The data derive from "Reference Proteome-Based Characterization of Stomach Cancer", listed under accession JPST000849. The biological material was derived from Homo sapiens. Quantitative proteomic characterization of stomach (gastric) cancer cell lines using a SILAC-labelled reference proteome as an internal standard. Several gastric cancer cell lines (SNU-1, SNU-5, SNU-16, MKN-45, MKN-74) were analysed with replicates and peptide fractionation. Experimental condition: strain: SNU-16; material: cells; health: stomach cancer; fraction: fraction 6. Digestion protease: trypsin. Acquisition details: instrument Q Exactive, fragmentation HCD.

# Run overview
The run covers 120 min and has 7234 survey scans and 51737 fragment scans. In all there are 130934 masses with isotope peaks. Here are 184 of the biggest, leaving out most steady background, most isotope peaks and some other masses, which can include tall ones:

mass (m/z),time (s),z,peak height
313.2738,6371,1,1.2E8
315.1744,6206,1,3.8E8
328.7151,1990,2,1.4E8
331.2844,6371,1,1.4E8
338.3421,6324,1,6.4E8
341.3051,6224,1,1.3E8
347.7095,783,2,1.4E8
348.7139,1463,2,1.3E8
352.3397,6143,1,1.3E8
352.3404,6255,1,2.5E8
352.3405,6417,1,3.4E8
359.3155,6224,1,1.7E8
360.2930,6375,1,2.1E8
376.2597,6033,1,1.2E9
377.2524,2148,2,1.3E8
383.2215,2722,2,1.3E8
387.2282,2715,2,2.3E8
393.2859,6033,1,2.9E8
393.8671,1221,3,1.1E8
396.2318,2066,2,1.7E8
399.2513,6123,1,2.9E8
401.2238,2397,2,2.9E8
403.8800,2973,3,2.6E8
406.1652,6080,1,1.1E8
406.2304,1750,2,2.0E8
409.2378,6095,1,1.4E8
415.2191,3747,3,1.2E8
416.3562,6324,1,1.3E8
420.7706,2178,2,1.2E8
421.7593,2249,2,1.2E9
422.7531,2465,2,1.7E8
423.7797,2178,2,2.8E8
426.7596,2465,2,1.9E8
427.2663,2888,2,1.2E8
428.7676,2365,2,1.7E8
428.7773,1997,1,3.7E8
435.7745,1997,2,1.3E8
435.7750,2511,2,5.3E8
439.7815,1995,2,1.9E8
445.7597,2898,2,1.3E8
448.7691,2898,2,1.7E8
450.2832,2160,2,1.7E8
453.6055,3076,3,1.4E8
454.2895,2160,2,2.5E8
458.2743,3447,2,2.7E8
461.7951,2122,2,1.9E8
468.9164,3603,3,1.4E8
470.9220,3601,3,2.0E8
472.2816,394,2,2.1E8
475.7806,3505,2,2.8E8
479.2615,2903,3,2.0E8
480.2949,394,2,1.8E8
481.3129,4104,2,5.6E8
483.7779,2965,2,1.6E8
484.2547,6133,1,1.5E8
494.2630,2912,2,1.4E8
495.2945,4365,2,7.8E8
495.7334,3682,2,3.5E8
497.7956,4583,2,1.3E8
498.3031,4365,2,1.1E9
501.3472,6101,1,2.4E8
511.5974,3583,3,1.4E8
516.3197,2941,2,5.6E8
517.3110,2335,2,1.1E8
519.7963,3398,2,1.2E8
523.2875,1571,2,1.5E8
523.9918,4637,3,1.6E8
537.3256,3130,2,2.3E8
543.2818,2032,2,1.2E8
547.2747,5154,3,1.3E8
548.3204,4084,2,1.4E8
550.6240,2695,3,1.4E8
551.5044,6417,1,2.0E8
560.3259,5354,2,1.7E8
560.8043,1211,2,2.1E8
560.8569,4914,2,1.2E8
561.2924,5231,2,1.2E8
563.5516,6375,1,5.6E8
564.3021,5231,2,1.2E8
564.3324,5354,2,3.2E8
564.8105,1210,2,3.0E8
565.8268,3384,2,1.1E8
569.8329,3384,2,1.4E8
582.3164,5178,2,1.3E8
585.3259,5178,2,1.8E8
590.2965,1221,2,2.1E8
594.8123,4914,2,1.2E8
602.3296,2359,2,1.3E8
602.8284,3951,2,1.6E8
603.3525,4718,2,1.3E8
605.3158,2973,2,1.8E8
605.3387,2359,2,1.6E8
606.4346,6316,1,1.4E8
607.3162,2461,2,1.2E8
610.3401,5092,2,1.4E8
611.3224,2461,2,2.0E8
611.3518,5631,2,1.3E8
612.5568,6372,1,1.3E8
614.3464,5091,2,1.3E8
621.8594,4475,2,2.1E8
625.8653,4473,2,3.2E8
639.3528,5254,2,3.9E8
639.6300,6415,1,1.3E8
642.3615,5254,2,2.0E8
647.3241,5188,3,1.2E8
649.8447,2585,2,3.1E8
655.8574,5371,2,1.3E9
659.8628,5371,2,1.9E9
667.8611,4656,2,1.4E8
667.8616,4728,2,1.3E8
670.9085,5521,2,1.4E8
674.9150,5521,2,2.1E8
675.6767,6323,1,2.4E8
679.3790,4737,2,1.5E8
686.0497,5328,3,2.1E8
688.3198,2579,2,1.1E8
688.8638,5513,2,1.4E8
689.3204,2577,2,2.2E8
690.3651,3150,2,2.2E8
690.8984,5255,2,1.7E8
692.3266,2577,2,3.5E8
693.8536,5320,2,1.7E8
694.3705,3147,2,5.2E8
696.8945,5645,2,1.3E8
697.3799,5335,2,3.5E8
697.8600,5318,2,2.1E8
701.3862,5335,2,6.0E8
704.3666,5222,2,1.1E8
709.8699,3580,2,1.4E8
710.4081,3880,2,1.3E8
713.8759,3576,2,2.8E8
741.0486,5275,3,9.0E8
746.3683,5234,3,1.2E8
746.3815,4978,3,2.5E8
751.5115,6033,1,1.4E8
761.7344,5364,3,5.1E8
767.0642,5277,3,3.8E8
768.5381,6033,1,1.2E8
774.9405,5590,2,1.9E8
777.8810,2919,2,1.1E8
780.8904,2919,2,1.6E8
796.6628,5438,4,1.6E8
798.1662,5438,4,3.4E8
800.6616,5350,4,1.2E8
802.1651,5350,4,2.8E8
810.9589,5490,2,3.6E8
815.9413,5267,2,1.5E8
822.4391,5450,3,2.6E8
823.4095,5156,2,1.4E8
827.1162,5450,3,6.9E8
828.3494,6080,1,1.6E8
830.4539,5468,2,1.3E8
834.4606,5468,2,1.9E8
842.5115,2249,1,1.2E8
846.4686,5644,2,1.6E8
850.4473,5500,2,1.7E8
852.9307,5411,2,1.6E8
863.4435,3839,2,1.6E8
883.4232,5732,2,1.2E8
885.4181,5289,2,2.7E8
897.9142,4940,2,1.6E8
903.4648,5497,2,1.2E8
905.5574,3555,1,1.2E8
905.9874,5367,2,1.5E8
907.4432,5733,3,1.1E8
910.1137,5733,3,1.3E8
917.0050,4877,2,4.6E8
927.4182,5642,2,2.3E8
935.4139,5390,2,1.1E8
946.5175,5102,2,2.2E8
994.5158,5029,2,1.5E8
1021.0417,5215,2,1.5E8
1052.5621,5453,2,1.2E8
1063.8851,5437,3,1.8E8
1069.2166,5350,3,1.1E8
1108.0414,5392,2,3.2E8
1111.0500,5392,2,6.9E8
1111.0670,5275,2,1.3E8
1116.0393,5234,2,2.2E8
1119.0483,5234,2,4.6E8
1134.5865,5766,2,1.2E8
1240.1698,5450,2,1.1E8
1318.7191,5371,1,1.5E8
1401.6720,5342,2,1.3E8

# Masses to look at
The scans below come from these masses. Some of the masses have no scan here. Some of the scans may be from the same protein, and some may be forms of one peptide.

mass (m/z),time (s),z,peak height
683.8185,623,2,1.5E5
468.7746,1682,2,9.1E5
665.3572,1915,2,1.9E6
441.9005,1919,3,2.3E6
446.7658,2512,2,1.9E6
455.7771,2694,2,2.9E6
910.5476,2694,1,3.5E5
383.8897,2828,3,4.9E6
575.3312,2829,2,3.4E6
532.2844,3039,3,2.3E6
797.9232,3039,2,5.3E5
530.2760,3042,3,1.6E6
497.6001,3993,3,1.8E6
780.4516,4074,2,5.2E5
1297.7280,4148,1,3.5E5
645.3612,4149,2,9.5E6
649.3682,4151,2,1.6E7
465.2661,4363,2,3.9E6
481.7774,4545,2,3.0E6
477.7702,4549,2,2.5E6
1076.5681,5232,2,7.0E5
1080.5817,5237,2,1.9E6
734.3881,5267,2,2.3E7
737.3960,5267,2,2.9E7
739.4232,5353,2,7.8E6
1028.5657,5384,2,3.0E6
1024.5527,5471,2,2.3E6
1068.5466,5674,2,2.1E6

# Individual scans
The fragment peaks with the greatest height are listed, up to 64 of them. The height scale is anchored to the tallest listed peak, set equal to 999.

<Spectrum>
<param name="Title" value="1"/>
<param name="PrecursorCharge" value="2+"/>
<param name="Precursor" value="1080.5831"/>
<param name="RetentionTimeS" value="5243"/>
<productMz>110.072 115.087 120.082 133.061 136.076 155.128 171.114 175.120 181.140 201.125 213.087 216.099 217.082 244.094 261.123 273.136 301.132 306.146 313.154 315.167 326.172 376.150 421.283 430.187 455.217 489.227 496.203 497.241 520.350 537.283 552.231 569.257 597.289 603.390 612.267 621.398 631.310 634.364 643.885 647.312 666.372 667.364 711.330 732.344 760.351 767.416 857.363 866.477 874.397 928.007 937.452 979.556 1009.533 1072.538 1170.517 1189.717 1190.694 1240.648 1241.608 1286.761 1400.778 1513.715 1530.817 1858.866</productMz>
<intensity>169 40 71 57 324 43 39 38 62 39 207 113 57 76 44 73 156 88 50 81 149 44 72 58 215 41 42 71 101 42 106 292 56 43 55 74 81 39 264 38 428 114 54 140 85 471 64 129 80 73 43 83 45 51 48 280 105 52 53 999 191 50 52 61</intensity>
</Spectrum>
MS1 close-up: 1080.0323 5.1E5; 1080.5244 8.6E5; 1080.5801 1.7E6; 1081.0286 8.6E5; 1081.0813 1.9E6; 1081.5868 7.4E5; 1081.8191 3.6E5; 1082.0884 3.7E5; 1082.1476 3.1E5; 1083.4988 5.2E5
First choice: AAYPDLENPPLLVTPSQQAK(+8.01), 99%
Source protein: Arginine--tRNA ligase, cytoplasmic (RARS1, P54136)
Marked peaks: a2 = 115.087, imm(Y) = 136.076, y1 = 155.128, int. VT = 201.125, int. PD = 213.087, int. SQ = 216.099, int. EN = 244.094, int. YP = 261.123, b3 = 306.146, int. PSQ = 313.154, int. PDL = 326.172, int. YPD = 376.150, int. PPLL = 421.283, int. PDLE = 455.217, int. PPLLV = 520.350, int. PDLEN = 569.257, int. PPLLVT = 621.398, b6 = 631.310, y12^2 = 643.885, y6 = 666.372, b7 = 760.351, y7 = 767.416, b8-NH3 = 857.363, y8 = 866.477, b8 = 874.397, y17^2 = 928.007, y9 = 979.556, y18^2 = 1009.533, y11 = 1189.717, y12 = 1286.761

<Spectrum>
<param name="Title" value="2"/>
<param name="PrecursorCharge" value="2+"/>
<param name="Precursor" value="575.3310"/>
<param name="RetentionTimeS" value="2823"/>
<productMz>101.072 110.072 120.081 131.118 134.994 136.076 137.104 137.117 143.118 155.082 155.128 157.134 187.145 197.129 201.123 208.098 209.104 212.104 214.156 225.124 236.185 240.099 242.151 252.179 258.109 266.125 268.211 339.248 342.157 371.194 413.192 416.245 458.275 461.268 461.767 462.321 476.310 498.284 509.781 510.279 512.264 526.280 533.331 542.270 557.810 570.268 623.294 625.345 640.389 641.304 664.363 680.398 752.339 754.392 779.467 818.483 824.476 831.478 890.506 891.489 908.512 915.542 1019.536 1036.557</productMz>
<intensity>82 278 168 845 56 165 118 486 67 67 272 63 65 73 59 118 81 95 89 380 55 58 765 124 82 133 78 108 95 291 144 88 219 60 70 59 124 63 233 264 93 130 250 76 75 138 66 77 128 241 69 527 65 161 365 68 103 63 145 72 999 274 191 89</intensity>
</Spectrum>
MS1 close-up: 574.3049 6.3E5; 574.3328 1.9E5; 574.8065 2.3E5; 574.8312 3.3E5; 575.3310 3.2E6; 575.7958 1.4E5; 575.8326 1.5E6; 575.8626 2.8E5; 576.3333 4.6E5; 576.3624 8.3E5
First choice: LQEVFGHAIK(+8.01), 99%
Source protein: Arginine--tRNA ligase, cytoplasmic (RARS1, P54136)
Marked peaks: imm(Q) = 101.072, imm(H) = 110.072, imm(F) = 120.081, y1-H2O = 137.117, y1 = 155.128, int. HA = 209.104, a2 = 214.156, b2-NH3 = 225.124, int. QE-H2O = 240.099, b2 = 242.151, int. QE = 258.109, int. GHA = 266.125, y2 = 268.211, y3 = 339.248, int. FGH = 342.157, b3 = 371.194, int. FGHA = 413.192, y4 = 476.310, y9-H2O^2 = 509.781, y9-NH3^2 = 510.279, y5 = 533.331, y6 = 680.398, y7 = 779.467, y8-H2O = 890.506, y8-NH3 = 891.489, y8 = 908.512, y9-NH3 = 1019.536

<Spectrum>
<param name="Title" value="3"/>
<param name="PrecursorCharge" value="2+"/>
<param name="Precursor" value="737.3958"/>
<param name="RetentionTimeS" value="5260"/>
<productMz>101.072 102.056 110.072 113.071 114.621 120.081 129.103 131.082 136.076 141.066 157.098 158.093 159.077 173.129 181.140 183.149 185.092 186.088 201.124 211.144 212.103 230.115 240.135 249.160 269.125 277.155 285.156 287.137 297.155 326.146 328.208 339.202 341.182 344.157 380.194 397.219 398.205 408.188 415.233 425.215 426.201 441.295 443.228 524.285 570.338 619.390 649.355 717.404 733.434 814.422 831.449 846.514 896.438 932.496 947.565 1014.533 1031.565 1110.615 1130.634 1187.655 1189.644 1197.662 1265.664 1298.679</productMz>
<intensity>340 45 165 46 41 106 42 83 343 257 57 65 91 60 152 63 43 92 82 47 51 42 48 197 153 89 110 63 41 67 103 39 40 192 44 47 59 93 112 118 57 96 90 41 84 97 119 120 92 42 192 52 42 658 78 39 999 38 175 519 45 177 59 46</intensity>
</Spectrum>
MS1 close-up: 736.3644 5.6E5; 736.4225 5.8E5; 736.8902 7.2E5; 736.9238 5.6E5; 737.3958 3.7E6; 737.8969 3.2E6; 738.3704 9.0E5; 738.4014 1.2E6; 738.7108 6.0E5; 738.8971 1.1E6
First choice: GTQGVVTNFEIFR(+6.02), 99%
Source protein: Eukaryotic translation initiation factor 3 subunit B (EIF3B, P55884)
Marked peaks: imm(Q) = 101.072, imm(E) = 102.056, imm(F) = 120.081, int. GV-CO = 129.103, a2 = 131.082, b2-H2O = 141.066, int. GV = 157.098, int. QG-CO = 158.093, b2 = 159.077, int. VT-CO = 173.129, y1 = 181.140, int. QG = 186.088, int. VT = 201.124, int. TQ-H2O = 212.103, int. TQ = 230.115, b3-H2O = 269.125, int. QGV = 285.156, b3 = 287.137, b4-H2O = 326.146, y2 = 328.208, b4 = 344.157, a5 = 415.233, b5-H2O = 425.215, b5-NH3 = 426.201, y3 = 441.295, b5 = 443.228, b6-H2O = 524.285, y4 = 570.338, y11-H2O^2 = 649.355, y5 = 717.404, y6-NH3 = 814.422, y6 = 831.449, y7 = 932.496, y8-NH3 = 1014.533, y8 = 1031.565, y9 = 1130.634, y10 = 1187.655, y11-NH3 = 1298.679

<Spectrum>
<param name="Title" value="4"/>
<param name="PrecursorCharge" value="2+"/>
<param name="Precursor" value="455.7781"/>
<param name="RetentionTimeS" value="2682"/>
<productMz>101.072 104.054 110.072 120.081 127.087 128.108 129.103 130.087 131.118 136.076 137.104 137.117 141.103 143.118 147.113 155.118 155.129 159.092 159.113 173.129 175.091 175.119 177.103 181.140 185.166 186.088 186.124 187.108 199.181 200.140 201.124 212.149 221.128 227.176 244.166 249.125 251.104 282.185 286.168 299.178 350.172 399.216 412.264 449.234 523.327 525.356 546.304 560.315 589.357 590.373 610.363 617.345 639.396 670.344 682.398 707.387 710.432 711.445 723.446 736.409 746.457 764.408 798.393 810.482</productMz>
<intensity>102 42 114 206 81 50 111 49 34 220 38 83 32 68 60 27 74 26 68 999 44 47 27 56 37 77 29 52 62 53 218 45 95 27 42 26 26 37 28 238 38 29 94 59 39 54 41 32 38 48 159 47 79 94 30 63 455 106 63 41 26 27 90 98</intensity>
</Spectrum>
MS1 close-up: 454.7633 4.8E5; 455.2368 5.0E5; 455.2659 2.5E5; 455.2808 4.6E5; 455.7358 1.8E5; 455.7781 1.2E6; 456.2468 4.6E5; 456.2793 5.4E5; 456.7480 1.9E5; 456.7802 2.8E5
First choice: TVANLLSGK(+8.01), 99%
Source protein: Treacle protein (TCOF1, Q13428)
Marked peaks: y1-H2O = 137.117, y1 = 155.129, a2 = 173.129, int. AN = 186.088, int. LL-CO = 199.181, b2 = 201.124, y2 = 212.149, int. LL = 227.176, a3 = 244.166, y3 = 299.178, y4 = 412.264, y5 = 525.356, y6 = 639.396, y7 = 710.432

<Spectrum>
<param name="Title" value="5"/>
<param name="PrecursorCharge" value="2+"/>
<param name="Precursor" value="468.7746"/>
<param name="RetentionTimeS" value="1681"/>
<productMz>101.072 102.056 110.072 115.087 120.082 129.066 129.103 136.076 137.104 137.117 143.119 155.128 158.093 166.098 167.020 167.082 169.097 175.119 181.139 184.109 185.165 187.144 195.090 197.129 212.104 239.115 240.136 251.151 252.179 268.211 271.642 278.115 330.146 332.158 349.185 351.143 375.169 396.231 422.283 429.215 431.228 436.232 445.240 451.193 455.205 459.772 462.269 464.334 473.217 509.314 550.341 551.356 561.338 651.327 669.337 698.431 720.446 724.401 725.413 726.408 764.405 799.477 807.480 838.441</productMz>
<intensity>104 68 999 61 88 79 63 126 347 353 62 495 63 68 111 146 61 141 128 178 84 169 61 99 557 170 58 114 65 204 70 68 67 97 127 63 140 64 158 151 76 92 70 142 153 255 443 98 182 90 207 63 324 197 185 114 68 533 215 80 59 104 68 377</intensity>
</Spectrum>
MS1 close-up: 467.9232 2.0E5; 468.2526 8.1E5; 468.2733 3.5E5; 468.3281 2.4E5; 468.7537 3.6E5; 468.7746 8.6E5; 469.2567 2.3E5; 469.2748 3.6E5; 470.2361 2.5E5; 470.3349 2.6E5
First choice: HTFSPVIK(+8.01), 99%
Source protein: Rho guanine nucleotide exchange factor 12 (ARHGEF12, Q9NZN5)
Marked peaks: imm(H) = 110.072, imm(F) = 120.082, y1-H2O = 137.117, y1 = 155.128, b2 = 239.115, y2 = 268.211, int. FSP = 332.158, int. FSPV = 431.228, b4-H2O = 455.205, prec-H2O^2 = 459.772, y4 = 464.334, b4 = 473.217, y5 = 551.356, b6-H2O = 651.327, b6 = 669.337, y6 = 698.431, b7-H2O = 764.405, y7 = 799.477

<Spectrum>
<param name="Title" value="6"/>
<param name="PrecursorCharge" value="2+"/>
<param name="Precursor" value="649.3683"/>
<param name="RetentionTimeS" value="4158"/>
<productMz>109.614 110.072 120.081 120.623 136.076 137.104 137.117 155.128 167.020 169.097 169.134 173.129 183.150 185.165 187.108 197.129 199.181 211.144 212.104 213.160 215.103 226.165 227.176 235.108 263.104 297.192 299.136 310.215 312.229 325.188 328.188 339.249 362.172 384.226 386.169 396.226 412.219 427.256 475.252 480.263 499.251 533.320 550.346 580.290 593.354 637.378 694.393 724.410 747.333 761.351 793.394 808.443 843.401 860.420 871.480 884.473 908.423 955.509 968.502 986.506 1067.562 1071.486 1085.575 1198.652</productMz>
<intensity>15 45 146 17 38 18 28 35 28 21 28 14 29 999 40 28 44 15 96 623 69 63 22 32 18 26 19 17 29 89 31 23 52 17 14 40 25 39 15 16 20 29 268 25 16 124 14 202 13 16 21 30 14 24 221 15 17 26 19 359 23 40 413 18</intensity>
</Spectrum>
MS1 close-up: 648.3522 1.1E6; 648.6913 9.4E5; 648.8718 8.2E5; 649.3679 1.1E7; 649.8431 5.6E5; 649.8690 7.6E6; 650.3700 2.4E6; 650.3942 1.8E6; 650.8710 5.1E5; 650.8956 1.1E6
First choice: VIVDFSSPNIAK(+8.01), 99%
Source protein: Arginine--tRNA ligase, cytoplasmic (RARS1, P54136)
Marked peaks: imm(F) = 120.081, y1-H2O = 137.117, y1 = 155.128, a2 = 185.165, int. VD-CO = 187.108, int. PN = 212.104, b2 = 213.160, int. VD = 215.103, y2 = 226.165, int. FS = 235.108, int. DF = 263.104, int. SPN = 299.136, b3 = 312.229, int. PNI = 325.188, int. IVD = 328.188, y3 = 339.249, int. VDF = 362.172, int. SSPN = 386.169, int. PNIA = 396.226, int. SPNI = 412.219, b4 = 427.256, y5-NH3 = 533.320, y5 = 550.346, y6 = 637.378, y7 = 724.410, y8 = 871.480, y9-H2O = 968.502, y9 = 986.506, y10-H2O = 1067.562, y10 = 1085.575, y11 = 1198.652

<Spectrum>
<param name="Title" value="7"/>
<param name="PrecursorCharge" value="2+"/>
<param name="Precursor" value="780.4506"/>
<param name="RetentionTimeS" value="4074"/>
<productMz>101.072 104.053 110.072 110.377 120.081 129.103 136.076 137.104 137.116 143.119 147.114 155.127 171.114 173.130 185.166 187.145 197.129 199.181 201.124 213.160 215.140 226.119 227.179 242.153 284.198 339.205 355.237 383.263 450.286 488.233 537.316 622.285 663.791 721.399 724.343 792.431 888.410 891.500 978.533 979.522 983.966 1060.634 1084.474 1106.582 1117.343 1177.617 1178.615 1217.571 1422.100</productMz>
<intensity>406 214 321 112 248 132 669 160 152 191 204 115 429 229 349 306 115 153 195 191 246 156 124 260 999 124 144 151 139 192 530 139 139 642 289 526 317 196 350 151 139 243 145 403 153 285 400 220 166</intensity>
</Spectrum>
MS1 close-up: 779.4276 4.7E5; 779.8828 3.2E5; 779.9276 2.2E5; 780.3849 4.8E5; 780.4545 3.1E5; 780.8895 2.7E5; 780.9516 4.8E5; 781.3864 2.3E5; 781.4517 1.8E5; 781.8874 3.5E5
First choice: GLLVAGASVAPSPAVDK(+8.01), 99%
Source protein: Lysine-specific demethylase 5C (KDM5C, P41229)
Marked peaks: y1-H2O = 137.116, a2 = 143.119, y1 = 155.127, b2 = 171.114, b3 = 284.198, b4 = 383.263, y5 = 537.316, y7 = 721.399, y8 = 792.431, y9 = 891.500, y10 = 978.533, y12 = 1106.582, y13 = 1177.617, y13 13C = 1178.615

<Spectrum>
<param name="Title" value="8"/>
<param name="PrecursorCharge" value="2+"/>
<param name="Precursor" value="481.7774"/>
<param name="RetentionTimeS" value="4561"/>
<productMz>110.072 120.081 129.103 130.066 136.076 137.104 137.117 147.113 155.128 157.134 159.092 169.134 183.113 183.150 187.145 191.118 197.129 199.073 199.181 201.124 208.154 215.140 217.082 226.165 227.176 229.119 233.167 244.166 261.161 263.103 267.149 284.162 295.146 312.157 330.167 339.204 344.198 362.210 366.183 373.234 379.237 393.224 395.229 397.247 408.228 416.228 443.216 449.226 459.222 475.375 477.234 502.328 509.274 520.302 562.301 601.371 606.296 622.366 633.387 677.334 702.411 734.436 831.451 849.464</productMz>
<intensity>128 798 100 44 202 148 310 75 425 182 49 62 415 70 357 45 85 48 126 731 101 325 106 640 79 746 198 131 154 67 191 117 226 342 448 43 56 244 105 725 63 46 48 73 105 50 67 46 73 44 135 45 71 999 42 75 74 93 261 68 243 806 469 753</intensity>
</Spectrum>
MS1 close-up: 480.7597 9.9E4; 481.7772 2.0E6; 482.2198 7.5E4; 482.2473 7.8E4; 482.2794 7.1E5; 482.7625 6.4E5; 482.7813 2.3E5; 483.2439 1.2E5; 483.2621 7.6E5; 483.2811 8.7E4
First choice: LDTIFFAK(+8.01), 99%
Source protein: Ubiquitin carboxyl-terminal hydrolase isozyme L5 (UCHL5, Q9Y5K5)
Marked peaks: imm(F) = 120.081, y1-H2O = 137.117, y1 = 155.128, int. TI-CO = 187.145, int. TI-H2O = 197.129, int. DT-H2O = 199.073, a2 = 201.124, y2-H2O = 208.154, int. TI = 215.140, int. DT = 217.082, y2 = 226.165, b2 = 229.119, int. IF-CO = 233.167, int. IF = 261.161, int. FF-CO = 267.149, int. FF = 295.146, b3-H2O = 312.157, b3 = 330.167, int. TIF-H2O = 344.198, int. TIF = 362.210, int. FFA = 366.183, y3 = 373.234, int. IFF = 408.228, y7-H2O^2 = 416.228, int. DTIF = 477.234, int. TIFF = 509.274, y4 = 520.302, y5 = 633.387, y6 = 734.436, y7-H2O = 831.451, y7 = 849.464

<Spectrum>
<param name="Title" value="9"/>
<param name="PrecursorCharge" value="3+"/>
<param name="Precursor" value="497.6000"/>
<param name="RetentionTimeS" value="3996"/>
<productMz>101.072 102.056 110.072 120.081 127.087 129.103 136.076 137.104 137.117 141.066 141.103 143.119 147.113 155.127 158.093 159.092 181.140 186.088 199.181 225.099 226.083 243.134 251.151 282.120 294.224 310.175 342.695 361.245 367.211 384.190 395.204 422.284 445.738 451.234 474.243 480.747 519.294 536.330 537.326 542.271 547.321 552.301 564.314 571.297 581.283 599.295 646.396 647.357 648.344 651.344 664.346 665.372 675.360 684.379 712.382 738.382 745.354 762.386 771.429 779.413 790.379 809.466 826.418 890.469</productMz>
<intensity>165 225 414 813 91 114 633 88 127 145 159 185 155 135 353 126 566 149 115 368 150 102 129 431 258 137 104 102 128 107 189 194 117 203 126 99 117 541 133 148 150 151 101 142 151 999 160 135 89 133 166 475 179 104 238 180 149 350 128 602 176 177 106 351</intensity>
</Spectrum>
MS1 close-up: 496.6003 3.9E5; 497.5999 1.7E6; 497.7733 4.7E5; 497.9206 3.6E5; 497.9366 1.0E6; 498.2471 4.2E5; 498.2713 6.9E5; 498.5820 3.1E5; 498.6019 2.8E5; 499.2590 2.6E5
First choice: SHGLFGLNENQLR(+6.02), 99%
Source protein: Zinc finger CCCH-type antiviral protein 1-like (ZC3HAV1L, Q96H79)
Marked peaks: imm(Q) = 101.072, imm(E) = 102.056, imm(H) = 110.072, imm(F) = 120.081, y1 = 181.140, b2 = 225.099, b3 = 282.120, y2 = 294.224, a4 = 367.211, b4 = 395.204, y3 = 422.284, y4-NH3 = 519.294, y4 = 536.330, b5 = 542.271, a6 = 571.297, b6-H2O = 581.283, b6 = 599.295, y5-H2O = 647.357, y5-NH3 = 648.344, y5 = 665.372, b7 = 712.382, y6-NH3 = 762.386, y6 = 779.413, b8 = 826.418

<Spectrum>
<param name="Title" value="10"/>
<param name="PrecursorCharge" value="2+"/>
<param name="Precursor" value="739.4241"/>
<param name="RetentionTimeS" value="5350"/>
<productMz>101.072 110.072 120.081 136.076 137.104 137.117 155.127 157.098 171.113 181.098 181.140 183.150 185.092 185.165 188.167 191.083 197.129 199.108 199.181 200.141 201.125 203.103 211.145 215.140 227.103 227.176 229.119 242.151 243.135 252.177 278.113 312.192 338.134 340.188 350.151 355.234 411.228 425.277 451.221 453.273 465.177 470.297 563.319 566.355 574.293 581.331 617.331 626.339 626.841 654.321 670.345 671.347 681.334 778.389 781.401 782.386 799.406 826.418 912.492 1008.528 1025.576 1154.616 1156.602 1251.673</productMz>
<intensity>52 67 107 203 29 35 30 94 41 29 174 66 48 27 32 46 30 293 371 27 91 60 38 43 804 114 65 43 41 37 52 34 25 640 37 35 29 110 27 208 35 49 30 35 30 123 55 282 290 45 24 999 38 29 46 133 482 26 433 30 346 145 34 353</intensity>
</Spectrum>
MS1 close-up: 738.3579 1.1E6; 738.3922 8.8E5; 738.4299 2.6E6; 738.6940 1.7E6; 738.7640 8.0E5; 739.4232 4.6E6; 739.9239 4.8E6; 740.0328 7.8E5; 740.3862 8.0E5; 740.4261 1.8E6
First choice: LLPELLQPYTER(+6.02), 99%
Source protein: Bifunctional coenzyme A synthase (COASY, Q13057)
Marked peaks: imm(Q) = 101.072, imm(Y) = 136.076, y1 = 181.140, int. LP-CO = 183.150, int. PE-CO = 199.108, a2 = 199.181, int. LP = 211.145, int. EL-CO = 215.140, int. PE = 227.103, b2 = 227.176, int. LQ = 242.151, int. EL = 243.135, int. LPE = 340.188, int. LLQ = 355.234, y3 = 411.228, a4 = 425.277, b4 = 453.273, b5 = 566.355, y4 = 574.293, int. PELLQ = 581.331, y10-H2O^2 = 617.331, y10^2 = 626.339, y10^2 13C = 626.841, y5-NH3 = 654.321, y5 = 671.347, y6-H2O = 781.401, y6-NH3 = 782.386, y6 = 799.406, y7 = 912.492, y8 = 1025.576, y9 = 1154.616, y10 = 1251.673

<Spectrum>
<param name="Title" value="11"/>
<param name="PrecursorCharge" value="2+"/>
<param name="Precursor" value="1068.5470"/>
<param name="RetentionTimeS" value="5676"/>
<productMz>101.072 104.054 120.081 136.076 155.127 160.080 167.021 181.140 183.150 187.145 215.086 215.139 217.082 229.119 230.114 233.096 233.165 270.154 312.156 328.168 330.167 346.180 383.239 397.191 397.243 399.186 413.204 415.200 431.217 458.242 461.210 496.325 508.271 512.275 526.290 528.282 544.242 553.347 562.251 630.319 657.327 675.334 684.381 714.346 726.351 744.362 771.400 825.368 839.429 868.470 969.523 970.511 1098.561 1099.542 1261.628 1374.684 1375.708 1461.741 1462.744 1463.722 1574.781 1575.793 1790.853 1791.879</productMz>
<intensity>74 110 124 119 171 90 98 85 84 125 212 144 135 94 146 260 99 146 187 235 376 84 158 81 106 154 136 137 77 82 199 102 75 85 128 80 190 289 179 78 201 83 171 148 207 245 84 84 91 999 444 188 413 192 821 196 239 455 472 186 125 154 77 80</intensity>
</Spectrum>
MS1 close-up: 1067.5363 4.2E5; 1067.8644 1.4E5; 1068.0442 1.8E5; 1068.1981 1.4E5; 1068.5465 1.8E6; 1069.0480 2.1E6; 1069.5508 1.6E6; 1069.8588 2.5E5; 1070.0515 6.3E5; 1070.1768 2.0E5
First choice: MTLDTLSIYETPSMGLLDK(+8.01), 99%
Source protein: Eukaryotic translation initiation factor 3 subunit B (EIF3B, P55884)
Marked peaks: imm(M) = 104.054, imm(Y) = 136.076, y1 = 155.127, int. TL-CO = 187.145, b2-H2O = 215.086, int. TL = 215.139, int. DT = 217.082, int. LD = 229.119, b2 = 233.096, y2 = 270.154, int. TLD-H2O = 312.156, b3-H2O = 328.168, int. TLD = 330.167, b3 = 346.180, y3 = 383.239, int. TLDT = 431.217, b4 = 461.210, y4 = 496.325, b5-H2O = 544.242, y5 = 553.347, b5 = 562.251, b6-H2O = 657.327, b6 = 675.334, y6 = 684.381, b7-H2O = 744.362, y8 = 868.470, y9 = 969.523, y10 = 1098.561, y11 = 1261.628, y13 = 1461.741, y13 13C = 1462.744

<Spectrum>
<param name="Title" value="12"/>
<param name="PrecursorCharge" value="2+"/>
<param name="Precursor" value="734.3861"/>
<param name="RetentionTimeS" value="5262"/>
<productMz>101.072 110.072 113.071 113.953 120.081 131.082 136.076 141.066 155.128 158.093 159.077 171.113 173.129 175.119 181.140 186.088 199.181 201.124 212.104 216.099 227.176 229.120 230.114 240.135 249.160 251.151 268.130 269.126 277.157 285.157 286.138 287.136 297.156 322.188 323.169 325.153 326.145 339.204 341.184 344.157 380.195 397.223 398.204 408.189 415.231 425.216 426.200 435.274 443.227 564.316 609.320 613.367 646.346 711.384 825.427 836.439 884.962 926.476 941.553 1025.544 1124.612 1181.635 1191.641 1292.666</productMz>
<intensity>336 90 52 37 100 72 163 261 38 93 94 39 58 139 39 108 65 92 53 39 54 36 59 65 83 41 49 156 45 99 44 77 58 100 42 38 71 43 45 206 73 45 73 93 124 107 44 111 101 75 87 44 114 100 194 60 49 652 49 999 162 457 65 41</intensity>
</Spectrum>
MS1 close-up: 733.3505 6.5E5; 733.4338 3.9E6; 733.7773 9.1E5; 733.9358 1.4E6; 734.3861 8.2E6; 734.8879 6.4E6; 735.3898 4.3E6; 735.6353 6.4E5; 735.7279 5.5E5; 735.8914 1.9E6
Relative to scan 3, the neutral mass is about 6.02 Da lighter. Recurring here: that scan's b2, b3, b4 and b5. Shifted by that mass: that scan's y1 to 175.119, y2 to 322.188, y3 to 435.274, y4 to 564.316, y5 to 711.384.
First choice: GTQGVVTNFEIFR, 99%
Source protein: Eukaryotic translation initiation factor 3 subunit B (EIF3B, P55884)
Marked peaks: imm(Q) = 101.072, imm(F) = 120.081, a2 = 131.082, b2-H2O = 141.066, y1-NH3 = 158.093, b2 = 159.077, int. VT-CO = 173.129, y1 = 175.119, int. QG = 186.088, int. VT = 201.124, int. TQ-H2O = 212.104, int. TN = 216.099, int. TQ = 230.114, b3-H2O = 269.126, int. QGV = 285.157, b3 = 287.136, y2 = 322.188, b4-H2O = 326.145, b4 = 344.157, a5 = 415.231, b5-H2O = 425.216, b5-NH3 = 426.200, y3 = 435.274, b5 = 443.227, y4 = 564.316, y11-H2O^2 = 646.346, y5 = 711.384, y6 = 825.427, y7 = 926.476, y8 = 1025.544, y9 = 1124.612, y10 = 1181.635, y11-NH3 = 1292.666

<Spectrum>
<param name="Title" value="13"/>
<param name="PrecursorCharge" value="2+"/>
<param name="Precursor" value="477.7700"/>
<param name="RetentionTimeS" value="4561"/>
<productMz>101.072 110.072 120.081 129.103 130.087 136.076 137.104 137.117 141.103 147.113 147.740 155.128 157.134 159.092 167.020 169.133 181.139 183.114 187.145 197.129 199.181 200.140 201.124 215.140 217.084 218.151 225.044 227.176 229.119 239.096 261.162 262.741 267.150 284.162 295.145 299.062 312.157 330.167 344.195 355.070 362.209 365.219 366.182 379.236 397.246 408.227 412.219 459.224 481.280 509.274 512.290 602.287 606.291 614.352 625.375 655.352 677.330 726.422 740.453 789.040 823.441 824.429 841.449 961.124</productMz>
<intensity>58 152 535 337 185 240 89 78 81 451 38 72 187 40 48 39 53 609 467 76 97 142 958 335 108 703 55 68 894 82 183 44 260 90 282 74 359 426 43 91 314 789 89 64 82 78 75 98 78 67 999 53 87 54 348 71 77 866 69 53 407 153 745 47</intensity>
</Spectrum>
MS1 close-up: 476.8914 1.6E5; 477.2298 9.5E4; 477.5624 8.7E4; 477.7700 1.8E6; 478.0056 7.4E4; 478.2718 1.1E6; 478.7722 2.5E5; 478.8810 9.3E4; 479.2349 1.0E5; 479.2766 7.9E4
Relative to scan 8, this peptide measures about 8.01 Da lighter. Shared peaks include that scan's b2 and b3. Shifted by that mass: that scan's y1 to 147.113, y2 to 218.151, y3 to 365.219, y4 to 512.290, y5 to 625.375.
First choice: LDTIFFAK, 99%
Source protein: Ubiquitin carboxyl-terminal hydrolase isozyme L5 (UCHL5, Q9Y5K5)
Marked peaks: imm(F) = 120.081, y1-H2O = 129.103, y1-NH3 = 130.087, y1 = 147.113, int. TI-CO = 187.145, int. TI-H2O = 197.129, y2-H2O = 200.140, a2 = 201.124, int. TI = 215.140, int. DT = 217.084, y2 = 218.151, b2 = 229.119, int. IF = 261.162, int. FF-CO = 267.150, int. FF = 295.145, b3-H2O = 312.157, b3 = 330.167, int. TIF-H2O = 344.195, int. TIF = 362.209, y3 = 365.219, int. FFA = 366.182, int. IFF = 408.227, y7-H2O^2 = 412.219, int. TIFF = 509.274, y4 = 512.290, y5 = 625.375, y6 = 726.422, y7-H2O = 823.441, y7-NH3 = 824.429, y7 = 841.449

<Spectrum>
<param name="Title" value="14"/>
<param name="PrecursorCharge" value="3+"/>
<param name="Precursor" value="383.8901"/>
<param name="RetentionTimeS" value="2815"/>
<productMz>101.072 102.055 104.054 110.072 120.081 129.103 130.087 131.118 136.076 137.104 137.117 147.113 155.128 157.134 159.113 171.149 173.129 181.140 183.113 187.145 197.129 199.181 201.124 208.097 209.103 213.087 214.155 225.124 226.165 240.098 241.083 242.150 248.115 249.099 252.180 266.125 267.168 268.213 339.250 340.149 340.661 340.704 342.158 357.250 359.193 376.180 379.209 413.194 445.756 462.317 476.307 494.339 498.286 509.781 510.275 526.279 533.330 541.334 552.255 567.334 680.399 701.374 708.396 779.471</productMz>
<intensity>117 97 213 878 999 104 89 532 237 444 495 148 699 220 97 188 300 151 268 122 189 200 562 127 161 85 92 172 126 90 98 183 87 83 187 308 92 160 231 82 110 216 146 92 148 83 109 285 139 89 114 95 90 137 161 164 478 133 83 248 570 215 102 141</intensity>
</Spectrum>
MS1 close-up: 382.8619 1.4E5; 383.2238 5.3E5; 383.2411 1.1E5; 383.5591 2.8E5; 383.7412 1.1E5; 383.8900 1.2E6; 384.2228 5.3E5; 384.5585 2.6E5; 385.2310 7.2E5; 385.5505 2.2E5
The same neutral mass as scan 2, in a different charge state and at about the same time. Recurring here: scan 2's b2, y1, y2, y3, y4, y5, y6 and y7.
First choice: LQEVFGHAIK(+8.01), 99%
Source protein: Arginine--tRNA ligase, cytoplasmic (RARS1, P54136)
Marked peaks: imm(Q) = 101.072, imm(E) = 102.055, imm(H) = 110.072, imm(F) = 120.081, y1-H2O = 137.117, y1 = 155.128, a2 = 214.155, b2-NH3 = 225.124, b2 = 242.150, int. GHA = 266.125, y5^2 = 267.168, y2 = 268.213, y3 = 339.250, y6^2 = 340.704, int. FGH = 342.158, int. GHAI = 379.209, int. FGHA = 413.194, y8-H2O^2 = 445.756, y4 = 476.307, y9-H2O^2 = 509.781, y9-NH3^2 = 510.275, y5 = 533.330, y6 = 680.399, y7 = 779.471

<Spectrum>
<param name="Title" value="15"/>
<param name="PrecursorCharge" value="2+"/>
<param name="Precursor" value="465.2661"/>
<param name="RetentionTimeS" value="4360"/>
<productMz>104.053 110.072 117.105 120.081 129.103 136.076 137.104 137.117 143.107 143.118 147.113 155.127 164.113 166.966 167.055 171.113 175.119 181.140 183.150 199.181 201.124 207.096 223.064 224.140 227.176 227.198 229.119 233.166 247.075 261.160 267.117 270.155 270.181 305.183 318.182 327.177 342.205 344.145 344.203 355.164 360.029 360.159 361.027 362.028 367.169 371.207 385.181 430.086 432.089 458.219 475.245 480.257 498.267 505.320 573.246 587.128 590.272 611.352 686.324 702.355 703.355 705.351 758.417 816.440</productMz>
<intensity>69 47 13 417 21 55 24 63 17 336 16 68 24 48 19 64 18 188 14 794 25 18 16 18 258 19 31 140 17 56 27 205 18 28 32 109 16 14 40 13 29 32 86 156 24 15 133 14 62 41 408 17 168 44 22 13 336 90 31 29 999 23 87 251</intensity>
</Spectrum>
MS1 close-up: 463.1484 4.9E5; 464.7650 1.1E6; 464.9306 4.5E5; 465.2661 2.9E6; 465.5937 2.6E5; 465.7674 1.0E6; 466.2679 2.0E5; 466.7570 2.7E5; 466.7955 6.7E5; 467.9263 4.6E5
First choice: LLLDMYR(+6.02), 90%; alternatively IILDMYR(+6.02), 10%
Source protein: E3 ubiquitin-protein ligase BRE1A (RNF20, Q5VTR2) (or a close relative)
Marked peaks (top candidate): imm(M) = 104.053, imm(Y) = 136.076, y1-NH3 = 164.113, y1 = 181.140, a2 = 199.181, int. LD-CO = 201.124, b2 = 227.176, int. LD = 229.119, int. DM = 247.075, y2-NH3 = 327.177, int. LLD = 342.205, y2 = 344.203, int. LDM = 360.159, y3-NH3 = 458.219, y3 = 475.245, y4-NH3 = 573.246, y4 = 590.272, y5-NH3 = 686.324, y5 = 703.355, y6 = 816.440

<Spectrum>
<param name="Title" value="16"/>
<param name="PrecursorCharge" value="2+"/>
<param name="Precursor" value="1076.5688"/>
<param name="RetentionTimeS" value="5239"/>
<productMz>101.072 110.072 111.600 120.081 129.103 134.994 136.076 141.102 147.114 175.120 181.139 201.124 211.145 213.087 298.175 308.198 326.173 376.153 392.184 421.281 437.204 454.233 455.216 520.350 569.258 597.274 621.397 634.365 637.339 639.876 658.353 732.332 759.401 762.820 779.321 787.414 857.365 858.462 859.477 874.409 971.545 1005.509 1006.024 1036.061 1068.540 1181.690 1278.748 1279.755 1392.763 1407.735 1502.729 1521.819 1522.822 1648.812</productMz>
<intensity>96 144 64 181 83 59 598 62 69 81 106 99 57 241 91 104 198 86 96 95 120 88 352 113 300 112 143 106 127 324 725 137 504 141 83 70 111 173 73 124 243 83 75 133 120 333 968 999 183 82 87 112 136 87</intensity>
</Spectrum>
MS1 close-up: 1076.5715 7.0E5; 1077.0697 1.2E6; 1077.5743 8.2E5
Compared with scan 1, the neutral mass is about 8.03 Da lighter. Recurring here: that scan's b8. Shifted by that mass: scan 1's y6 to 658.353, y7 to 759.401, y8 to 858.462, y9 to 971.545, y11 to 1181.690.
First choice: AAYPDLENPPLLVTPSQQAK, 90%
Source protein: Arginine--tRNA ligase, cytoplasmic (RARS1, P54136)
Marked peaks: imm(Q) = 101.072, y1-H2O = 129.103, imm(Y) = 136.076, y1 = 147.114, y2-NH3 = 201.124, int. PL = 211.145, int. PD = 213.087, int. VTP = 298.175, int. PPL = 308.198, int. PDL = 326.173, int. YPD = 376.153, int. PPLL = 421.281, int. LENP = 454.233, int. PDLE = 455.216, int. PPLLV = 520.350, int. PDLEN = 569.258, int. PPLLVT = 621.397, y12^2 = 639.876, y6 = 658.353, y7 = 759.401, b8-NH3 = 857.365, y8 = 858.462, b8 = 874.409, y9 = 971.545, y11 = 1181.690, y12 = 1278.748, y12 13C = 1279.755, y13 = 1392.763, y14 = 1521.819, y14 13C = 1522.822

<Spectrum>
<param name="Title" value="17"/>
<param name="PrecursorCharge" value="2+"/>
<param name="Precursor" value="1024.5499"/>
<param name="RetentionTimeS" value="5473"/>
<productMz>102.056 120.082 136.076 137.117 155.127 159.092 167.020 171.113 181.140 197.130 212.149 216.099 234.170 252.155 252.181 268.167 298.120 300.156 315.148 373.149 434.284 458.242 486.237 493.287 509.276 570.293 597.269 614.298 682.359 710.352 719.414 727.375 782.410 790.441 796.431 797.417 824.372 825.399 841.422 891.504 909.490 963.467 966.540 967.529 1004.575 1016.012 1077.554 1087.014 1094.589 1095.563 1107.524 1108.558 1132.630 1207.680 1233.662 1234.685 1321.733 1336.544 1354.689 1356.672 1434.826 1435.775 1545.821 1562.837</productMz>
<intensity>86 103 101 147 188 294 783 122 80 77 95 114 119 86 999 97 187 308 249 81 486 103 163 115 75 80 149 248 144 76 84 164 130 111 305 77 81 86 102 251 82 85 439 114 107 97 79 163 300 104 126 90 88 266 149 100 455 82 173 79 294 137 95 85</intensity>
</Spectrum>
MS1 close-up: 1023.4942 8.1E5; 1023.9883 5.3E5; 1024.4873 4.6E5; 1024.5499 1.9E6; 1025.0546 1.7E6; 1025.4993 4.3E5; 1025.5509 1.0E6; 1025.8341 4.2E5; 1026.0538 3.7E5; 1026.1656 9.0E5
First choice: LGEWQLNLQGINESTIPK(+8.01), 99%
Source protein: Serine/threonine-protein kinase mTOR (MTOR, P42345)
Marked peaks: imm(E) = 102.056, y1-H2O = 137.117, y1 = 155.127, imm(W) = 159.092, b2 = 171.113, y2-H2O = 234.170, y2 = 252.181, b3 = 300.156, int. WQ = 315.148, int. GEW = 373.149, a4 = 458.242, b4 = 486.237, b5-NH3 = 597.269, b5 = 614.298, b6-NH3 = 710.352, b6 = 727.375, y7 = 796.431, b7 = 841.422, y8-H2O = 891.504, y9 = 966.540, y10-NH3 = 1077.554, y10 = 1094.589, y11 = 1207.680, y12 = 1321.733, y13 = 1434.826, y14-NH3 = 1545.821

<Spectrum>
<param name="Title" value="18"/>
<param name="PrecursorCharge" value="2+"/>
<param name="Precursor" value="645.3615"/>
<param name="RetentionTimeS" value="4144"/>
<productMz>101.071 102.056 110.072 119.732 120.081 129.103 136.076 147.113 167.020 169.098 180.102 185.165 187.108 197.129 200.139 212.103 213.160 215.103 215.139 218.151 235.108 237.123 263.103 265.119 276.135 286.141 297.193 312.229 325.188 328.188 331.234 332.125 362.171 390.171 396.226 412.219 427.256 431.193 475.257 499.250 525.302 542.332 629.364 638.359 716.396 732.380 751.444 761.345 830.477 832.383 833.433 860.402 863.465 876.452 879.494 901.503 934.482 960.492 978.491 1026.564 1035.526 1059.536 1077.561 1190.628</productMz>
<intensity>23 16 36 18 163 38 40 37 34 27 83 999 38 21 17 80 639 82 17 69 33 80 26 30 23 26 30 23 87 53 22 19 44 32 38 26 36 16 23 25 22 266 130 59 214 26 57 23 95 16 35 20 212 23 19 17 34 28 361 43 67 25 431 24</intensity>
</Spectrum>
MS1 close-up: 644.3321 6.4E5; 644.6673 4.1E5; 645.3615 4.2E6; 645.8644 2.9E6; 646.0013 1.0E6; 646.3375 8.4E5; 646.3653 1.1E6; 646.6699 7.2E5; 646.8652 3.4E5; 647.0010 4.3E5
Compared with scan 6, this peptide measures about 8.01 Da lighter. Recurring here: scan 6's b2, b3 and b4. Moved by the same mass: scan 6's y1 to 147.113, y2 to 218.151, y3 to 331.234, y5 to 542.332, y6 to 629.364.
First choice: VIVDFSSPNIAK, 99%
Source protein: Arginine--tRNA ligase, cytoplasmic (RARS1, P54136)
Marked peaks: imm(F) = 120.081, y1-H2O = 129.103, y1 = 147.113, a2 = 185.165, int. VD-CO = 187.108, y2-H2O = 200.139, int. PN = 212.103, b2 = 213.160, int. VD = 215.103, y2 = 218.151, int. FS = 235.108, int. DF = 263.103, b3 = 312.229, int. PNI = 325.188, int. IVD = 328.188, y3 = 331.234, int. VDF = 362.171, int. PNIA = 396.226, int. SPNI = 412.219, b4 = 427.256, int. IVDF = 475.257, y5-NH3 = 525.302, y5 = 542.332, y6 = 629.364, y7 = 716.396, y8 = 863.465, y9 = 978.491, y10 = 1077.561

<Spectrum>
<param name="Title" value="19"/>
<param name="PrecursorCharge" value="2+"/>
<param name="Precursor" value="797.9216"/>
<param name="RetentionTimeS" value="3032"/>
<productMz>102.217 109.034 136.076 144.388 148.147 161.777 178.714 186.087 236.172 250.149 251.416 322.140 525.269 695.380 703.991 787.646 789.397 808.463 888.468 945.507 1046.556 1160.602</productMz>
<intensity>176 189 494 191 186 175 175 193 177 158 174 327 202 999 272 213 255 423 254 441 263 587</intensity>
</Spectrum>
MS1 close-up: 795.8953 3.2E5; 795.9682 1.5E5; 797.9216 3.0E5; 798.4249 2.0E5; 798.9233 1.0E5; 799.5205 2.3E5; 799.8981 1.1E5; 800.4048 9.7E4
First choice: YASINTHLGIEQSR(+6.02), 99%
Source protein: Casein kinase I isoform delta (CSNK1D, P48730) (or a close relative)
Marked peaks: imm(Y) = 136.076, b3 = 322.140, y4 = 525.269, y6 = 695.380, prec-NH3^2 = 789.397, y7 = 808.463, y8 = 945.507, y9 = 1046.556, y10 = 1160.602

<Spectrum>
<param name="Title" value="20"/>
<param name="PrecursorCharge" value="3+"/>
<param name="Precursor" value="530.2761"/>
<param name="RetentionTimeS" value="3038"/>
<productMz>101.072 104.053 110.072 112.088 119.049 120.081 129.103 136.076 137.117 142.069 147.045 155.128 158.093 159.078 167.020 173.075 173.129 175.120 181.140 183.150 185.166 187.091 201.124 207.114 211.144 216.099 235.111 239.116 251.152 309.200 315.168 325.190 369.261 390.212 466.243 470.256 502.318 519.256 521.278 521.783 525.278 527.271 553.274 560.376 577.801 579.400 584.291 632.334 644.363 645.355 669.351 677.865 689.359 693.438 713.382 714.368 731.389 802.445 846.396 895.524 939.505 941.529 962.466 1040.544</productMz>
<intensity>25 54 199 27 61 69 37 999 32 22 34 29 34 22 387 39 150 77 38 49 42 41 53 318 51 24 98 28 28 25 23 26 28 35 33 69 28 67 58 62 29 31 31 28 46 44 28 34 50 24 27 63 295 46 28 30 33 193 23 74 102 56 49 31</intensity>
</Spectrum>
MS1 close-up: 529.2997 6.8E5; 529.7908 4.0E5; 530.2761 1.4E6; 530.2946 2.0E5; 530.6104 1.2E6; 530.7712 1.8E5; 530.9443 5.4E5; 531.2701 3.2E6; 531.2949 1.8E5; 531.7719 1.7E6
Compared with scan 19, the neutral mass is about 6.02 Da lighter. Shifted by that mass: that scan's y4 to 519.256, y6 to 689.359, y7 to 802.445, y8 to 939.505, y9 to 1040.544.
First choice: YASINTHLGIEQSR, 99%
Source protein: Casein kinase I isoform delta (CSNK1D, P48730) (or a close relative)
Marked peaks: imm(Q) = 101.072, imm(H) = 110.072, imm(R-NH3) = 112.088, imm(Y) = 136.076, y1-NH3 = 158.093, int. AS = 159.078, int. SI-CO = 173.129, y1 = 175.120, int. SI = 201.124, a2 = 207.114, int. NT = 216.099, b2 = 235.111, int. TH = 239.116, int. HL = 251.152, int. SIN = 315.168, y3 = 390.212, int. INTH = 466.243, y8^2 = 470.256, y4 = 519.256, b10-NH3^2 = 527.271, y10^2 = 577.801, y5 = 632.334, y12-NH3^2 = 669.351, y12^2 = 677.865, y6 = 689.359, y13^2 = 713.382, y7 = 802.445, y8 = 939.505, y9 = 1040.544

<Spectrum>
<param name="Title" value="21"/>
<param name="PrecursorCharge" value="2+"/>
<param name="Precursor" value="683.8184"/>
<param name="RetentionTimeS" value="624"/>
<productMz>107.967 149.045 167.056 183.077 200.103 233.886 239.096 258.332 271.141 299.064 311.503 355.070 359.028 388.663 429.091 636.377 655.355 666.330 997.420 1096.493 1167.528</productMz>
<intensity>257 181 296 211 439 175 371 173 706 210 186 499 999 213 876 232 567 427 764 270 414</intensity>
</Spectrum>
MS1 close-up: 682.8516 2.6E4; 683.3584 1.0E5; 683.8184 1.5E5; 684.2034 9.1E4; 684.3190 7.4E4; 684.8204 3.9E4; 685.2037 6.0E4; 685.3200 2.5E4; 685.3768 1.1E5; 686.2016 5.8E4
First choice: AQAVSEDAGGNEGR(+6.02), 85%; alternatively anything else, 15%
Source protein: Eukaryotic translation initiation factor 3 subunit B (EIF3B, P55884)
Marked peaks: b2-NH3 = 183.077, b2 = 200.103, b3 = 271.141, y7 = 666.330, y10 = 997.420, y11 = 1096.493, y12 = 1167.528

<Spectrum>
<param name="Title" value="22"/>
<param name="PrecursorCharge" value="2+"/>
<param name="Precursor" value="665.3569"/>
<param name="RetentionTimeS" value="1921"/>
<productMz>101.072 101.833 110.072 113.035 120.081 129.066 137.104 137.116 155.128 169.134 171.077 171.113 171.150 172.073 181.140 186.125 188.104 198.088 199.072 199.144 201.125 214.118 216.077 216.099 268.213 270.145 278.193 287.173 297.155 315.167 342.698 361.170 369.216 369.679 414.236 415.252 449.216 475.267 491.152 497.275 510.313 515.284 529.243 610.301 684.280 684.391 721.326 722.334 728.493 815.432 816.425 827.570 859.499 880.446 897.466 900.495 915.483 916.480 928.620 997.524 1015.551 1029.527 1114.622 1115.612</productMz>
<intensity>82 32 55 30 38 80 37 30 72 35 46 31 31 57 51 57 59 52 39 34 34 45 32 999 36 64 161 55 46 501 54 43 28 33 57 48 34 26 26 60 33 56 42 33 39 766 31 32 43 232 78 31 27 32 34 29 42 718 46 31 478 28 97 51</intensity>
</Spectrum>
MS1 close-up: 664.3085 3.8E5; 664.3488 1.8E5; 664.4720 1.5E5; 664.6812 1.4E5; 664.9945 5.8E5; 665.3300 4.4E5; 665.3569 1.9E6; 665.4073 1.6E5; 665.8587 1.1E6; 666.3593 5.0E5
First choice: TNVVTMPTAHPR(+6.02), 99%
Source protein: Treacle protein (TCOF1, Q13428)
Marked peaks: imm(H) = 110.072, int. VV-CO = 171.150, y1 = 181.140, int. NV-CO = 186.125, a2 = 188.104, b2-H2O = 198.088, b2-NH3 = 199.072, int. VV = 199.144, int. VT = 201.125, int. NV = 214.118, b2 = 216.099, int. PTA = 270.145, y2 = 278.193, a3 = 287.173, b3-H2O = 297.155, b3 = 315.167, y6^2 = 342.698, b4 = 414.236, y3 = 415.252, b5-H2O = 497.275, b5 = 515.284, y6 = 684.391, y7 = 815.432, y8 = 916.480, y9 = 1015.551, y10 = 1114.622

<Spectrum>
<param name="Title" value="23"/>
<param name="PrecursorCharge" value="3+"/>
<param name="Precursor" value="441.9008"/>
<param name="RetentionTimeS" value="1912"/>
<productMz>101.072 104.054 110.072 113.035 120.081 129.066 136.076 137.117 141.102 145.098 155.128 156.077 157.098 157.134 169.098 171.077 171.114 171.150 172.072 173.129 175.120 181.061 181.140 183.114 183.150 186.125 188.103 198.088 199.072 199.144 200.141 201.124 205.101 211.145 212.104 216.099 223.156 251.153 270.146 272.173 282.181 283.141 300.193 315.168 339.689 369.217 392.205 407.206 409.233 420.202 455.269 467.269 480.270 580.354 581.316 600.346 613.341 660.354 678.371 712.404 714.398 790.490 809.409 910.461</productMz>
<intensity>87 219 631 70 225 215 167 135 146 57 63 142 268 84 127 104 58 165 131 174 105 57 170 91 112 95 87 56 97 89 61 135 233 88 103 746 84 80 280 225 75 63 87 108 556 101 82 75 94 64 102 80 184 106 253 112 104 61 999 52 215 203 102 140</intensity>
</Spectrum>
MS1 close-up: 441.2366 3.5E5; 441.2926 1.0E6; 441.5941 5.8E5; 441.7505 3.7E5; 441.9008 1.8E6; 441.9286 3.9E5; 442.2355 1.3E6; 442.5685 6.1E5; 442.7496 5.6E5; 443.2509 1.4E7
Against scan 22, this peptide measures about 6.02 Da lighter. The peaks in common include that scan's b2 and b3. Shifted by that mass, divided by the ion's charge: that scan's y1 to 175.120, y2 to 272.173, y3 to 409.233, y6 to 678.371, y6^2 to 339.689.
First choice: TNVVTMPTAHPR, 99%
Source protein: Treacle protein (TCOF1, Q13428)
Marked peaks: imm(M) = 104.054, imm(H) = 110.072, int. VV-CO = 171.150, int. VT-CO = 173.129, y1 = 175.120, int. VT-H2O = 183.114, a2 = 188.103, b2-H2O = 198.088, b2-NH3 = 199.072, int. VV = 199.144, int. VT = 201.124, b2 = 216.099, int. PTA = 270.146, y2 = 272.173, int. VVT-H2O = 282.181, int. VVT = 300.193, b3 = 315.168, y6^2 = 339.689, y3-NH3 = 392.205, int. PTAH = 407.206, y3 = 409.233, y4 = 480.270, y5 = 581.316, y6-H2O = 660.354, y6 = 678.371, y7 = 809.409, y8 = 910.461

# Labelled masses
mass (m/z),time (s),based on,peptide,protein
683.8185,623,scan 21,AQAVSEDAGGNEGR(+6.02),EIF3B
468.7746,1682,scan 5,HTFSPVIK(+8.01),ARHGEF12
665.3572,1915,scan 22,TNVVTMPTAHPR(+6.02),TCOF1
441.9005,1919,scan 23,TNVVTMPTAHPR,TCOF1
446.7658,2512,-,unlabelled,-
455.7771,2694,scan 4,TVANLLSGK(+8.01),TCOF1
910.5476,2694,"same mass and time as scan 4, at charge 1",TVANLLSGK(+8.01),TCOF1
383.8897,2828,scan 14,LQEVFGHAIK(+8.01),RARS1
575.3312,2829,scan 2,LQEVFGHAIK(+8.01),RARS1
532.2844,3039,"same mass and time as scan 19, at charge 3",YASINTHLGIEQSR(+6.02),CSNK1D (or a close relative)
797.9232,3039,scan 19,YASINTHLGIEQSR(+6.02),CSNK1D (or a close relative)
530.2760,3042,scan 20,YASINTHLGIEQSR,CSNK1D (or a close relative)
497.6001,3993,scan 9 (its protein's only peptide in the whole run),SHGLFGLNENQLR(+6.02),ZC3HAV1L (rests on one peptide)
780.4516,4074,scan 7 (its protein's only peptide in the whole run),GLLVAGASVAPSPAVDK(+8.01),KDM5C (rests on one peptide)
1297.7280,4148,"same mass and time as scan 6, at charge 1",VIVDFSSPNIAK(+8.01),RARS1
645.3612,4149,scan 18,VIVDFSSPNIAK,RARS1
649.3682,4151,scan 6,VIVDFSSPNIAK(+8.01),RARS1
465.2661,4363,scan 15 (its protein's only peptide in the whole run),LLLDMYR(+6.02),RNF20 (or a close relative) (rests on one peptide)
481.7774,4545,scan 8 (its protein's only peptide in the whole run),LDTIFFAK(+8.01),UCHL5 (rests on one peptide)
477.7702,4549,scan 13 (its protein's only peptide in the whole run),LDTIFFAK,UCHL5 (rests on one peptide)
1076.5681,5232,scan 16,AAYPDLENPPLLVTPSQQAK,RARS1
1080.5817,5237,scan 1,AAYPDLENPPLLVTPSQQAK(+8.01),RARS1
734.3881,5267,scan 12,GTQGVVTNFEIFR,EIF3B
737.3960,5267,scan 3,GTQGVVTNFEIFR(+6.02),EIF3B
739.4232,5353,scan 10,LLPELLQPYTER(+6.02),COASY
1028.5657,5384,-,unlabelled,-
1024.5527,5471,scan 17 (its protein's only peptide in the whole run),LGEWQLNLQGINESTIPK(+8.01),MTOR (rests on one peptide)
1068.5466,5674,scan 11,MTLDTLSIYETPSMGLLDK(+8.01),EIF3B

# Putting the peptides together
- Scans 1, 2, 6, 14, 16 and 18: 3 peptides of Arginine--tRNA ligase, cytoplasmic (RARS1, P54136). These scans cover residues 80-109 and 194-205 of its 660 residues.
- Scans 3, 11, 12 and 21: 3 peptides of Eukaryotic translation initiation factor 3 subunit B (EIF3B, P55884). These scans cover residues 121-134, 441-459 and 536-548 of its 814 residues.
- Scans 4, 22 and 23: 2 peptides of Treacle protein (TCOF1, Q13428). These scans cover residues 147-155 and 1019-1030 of its 1488 residues.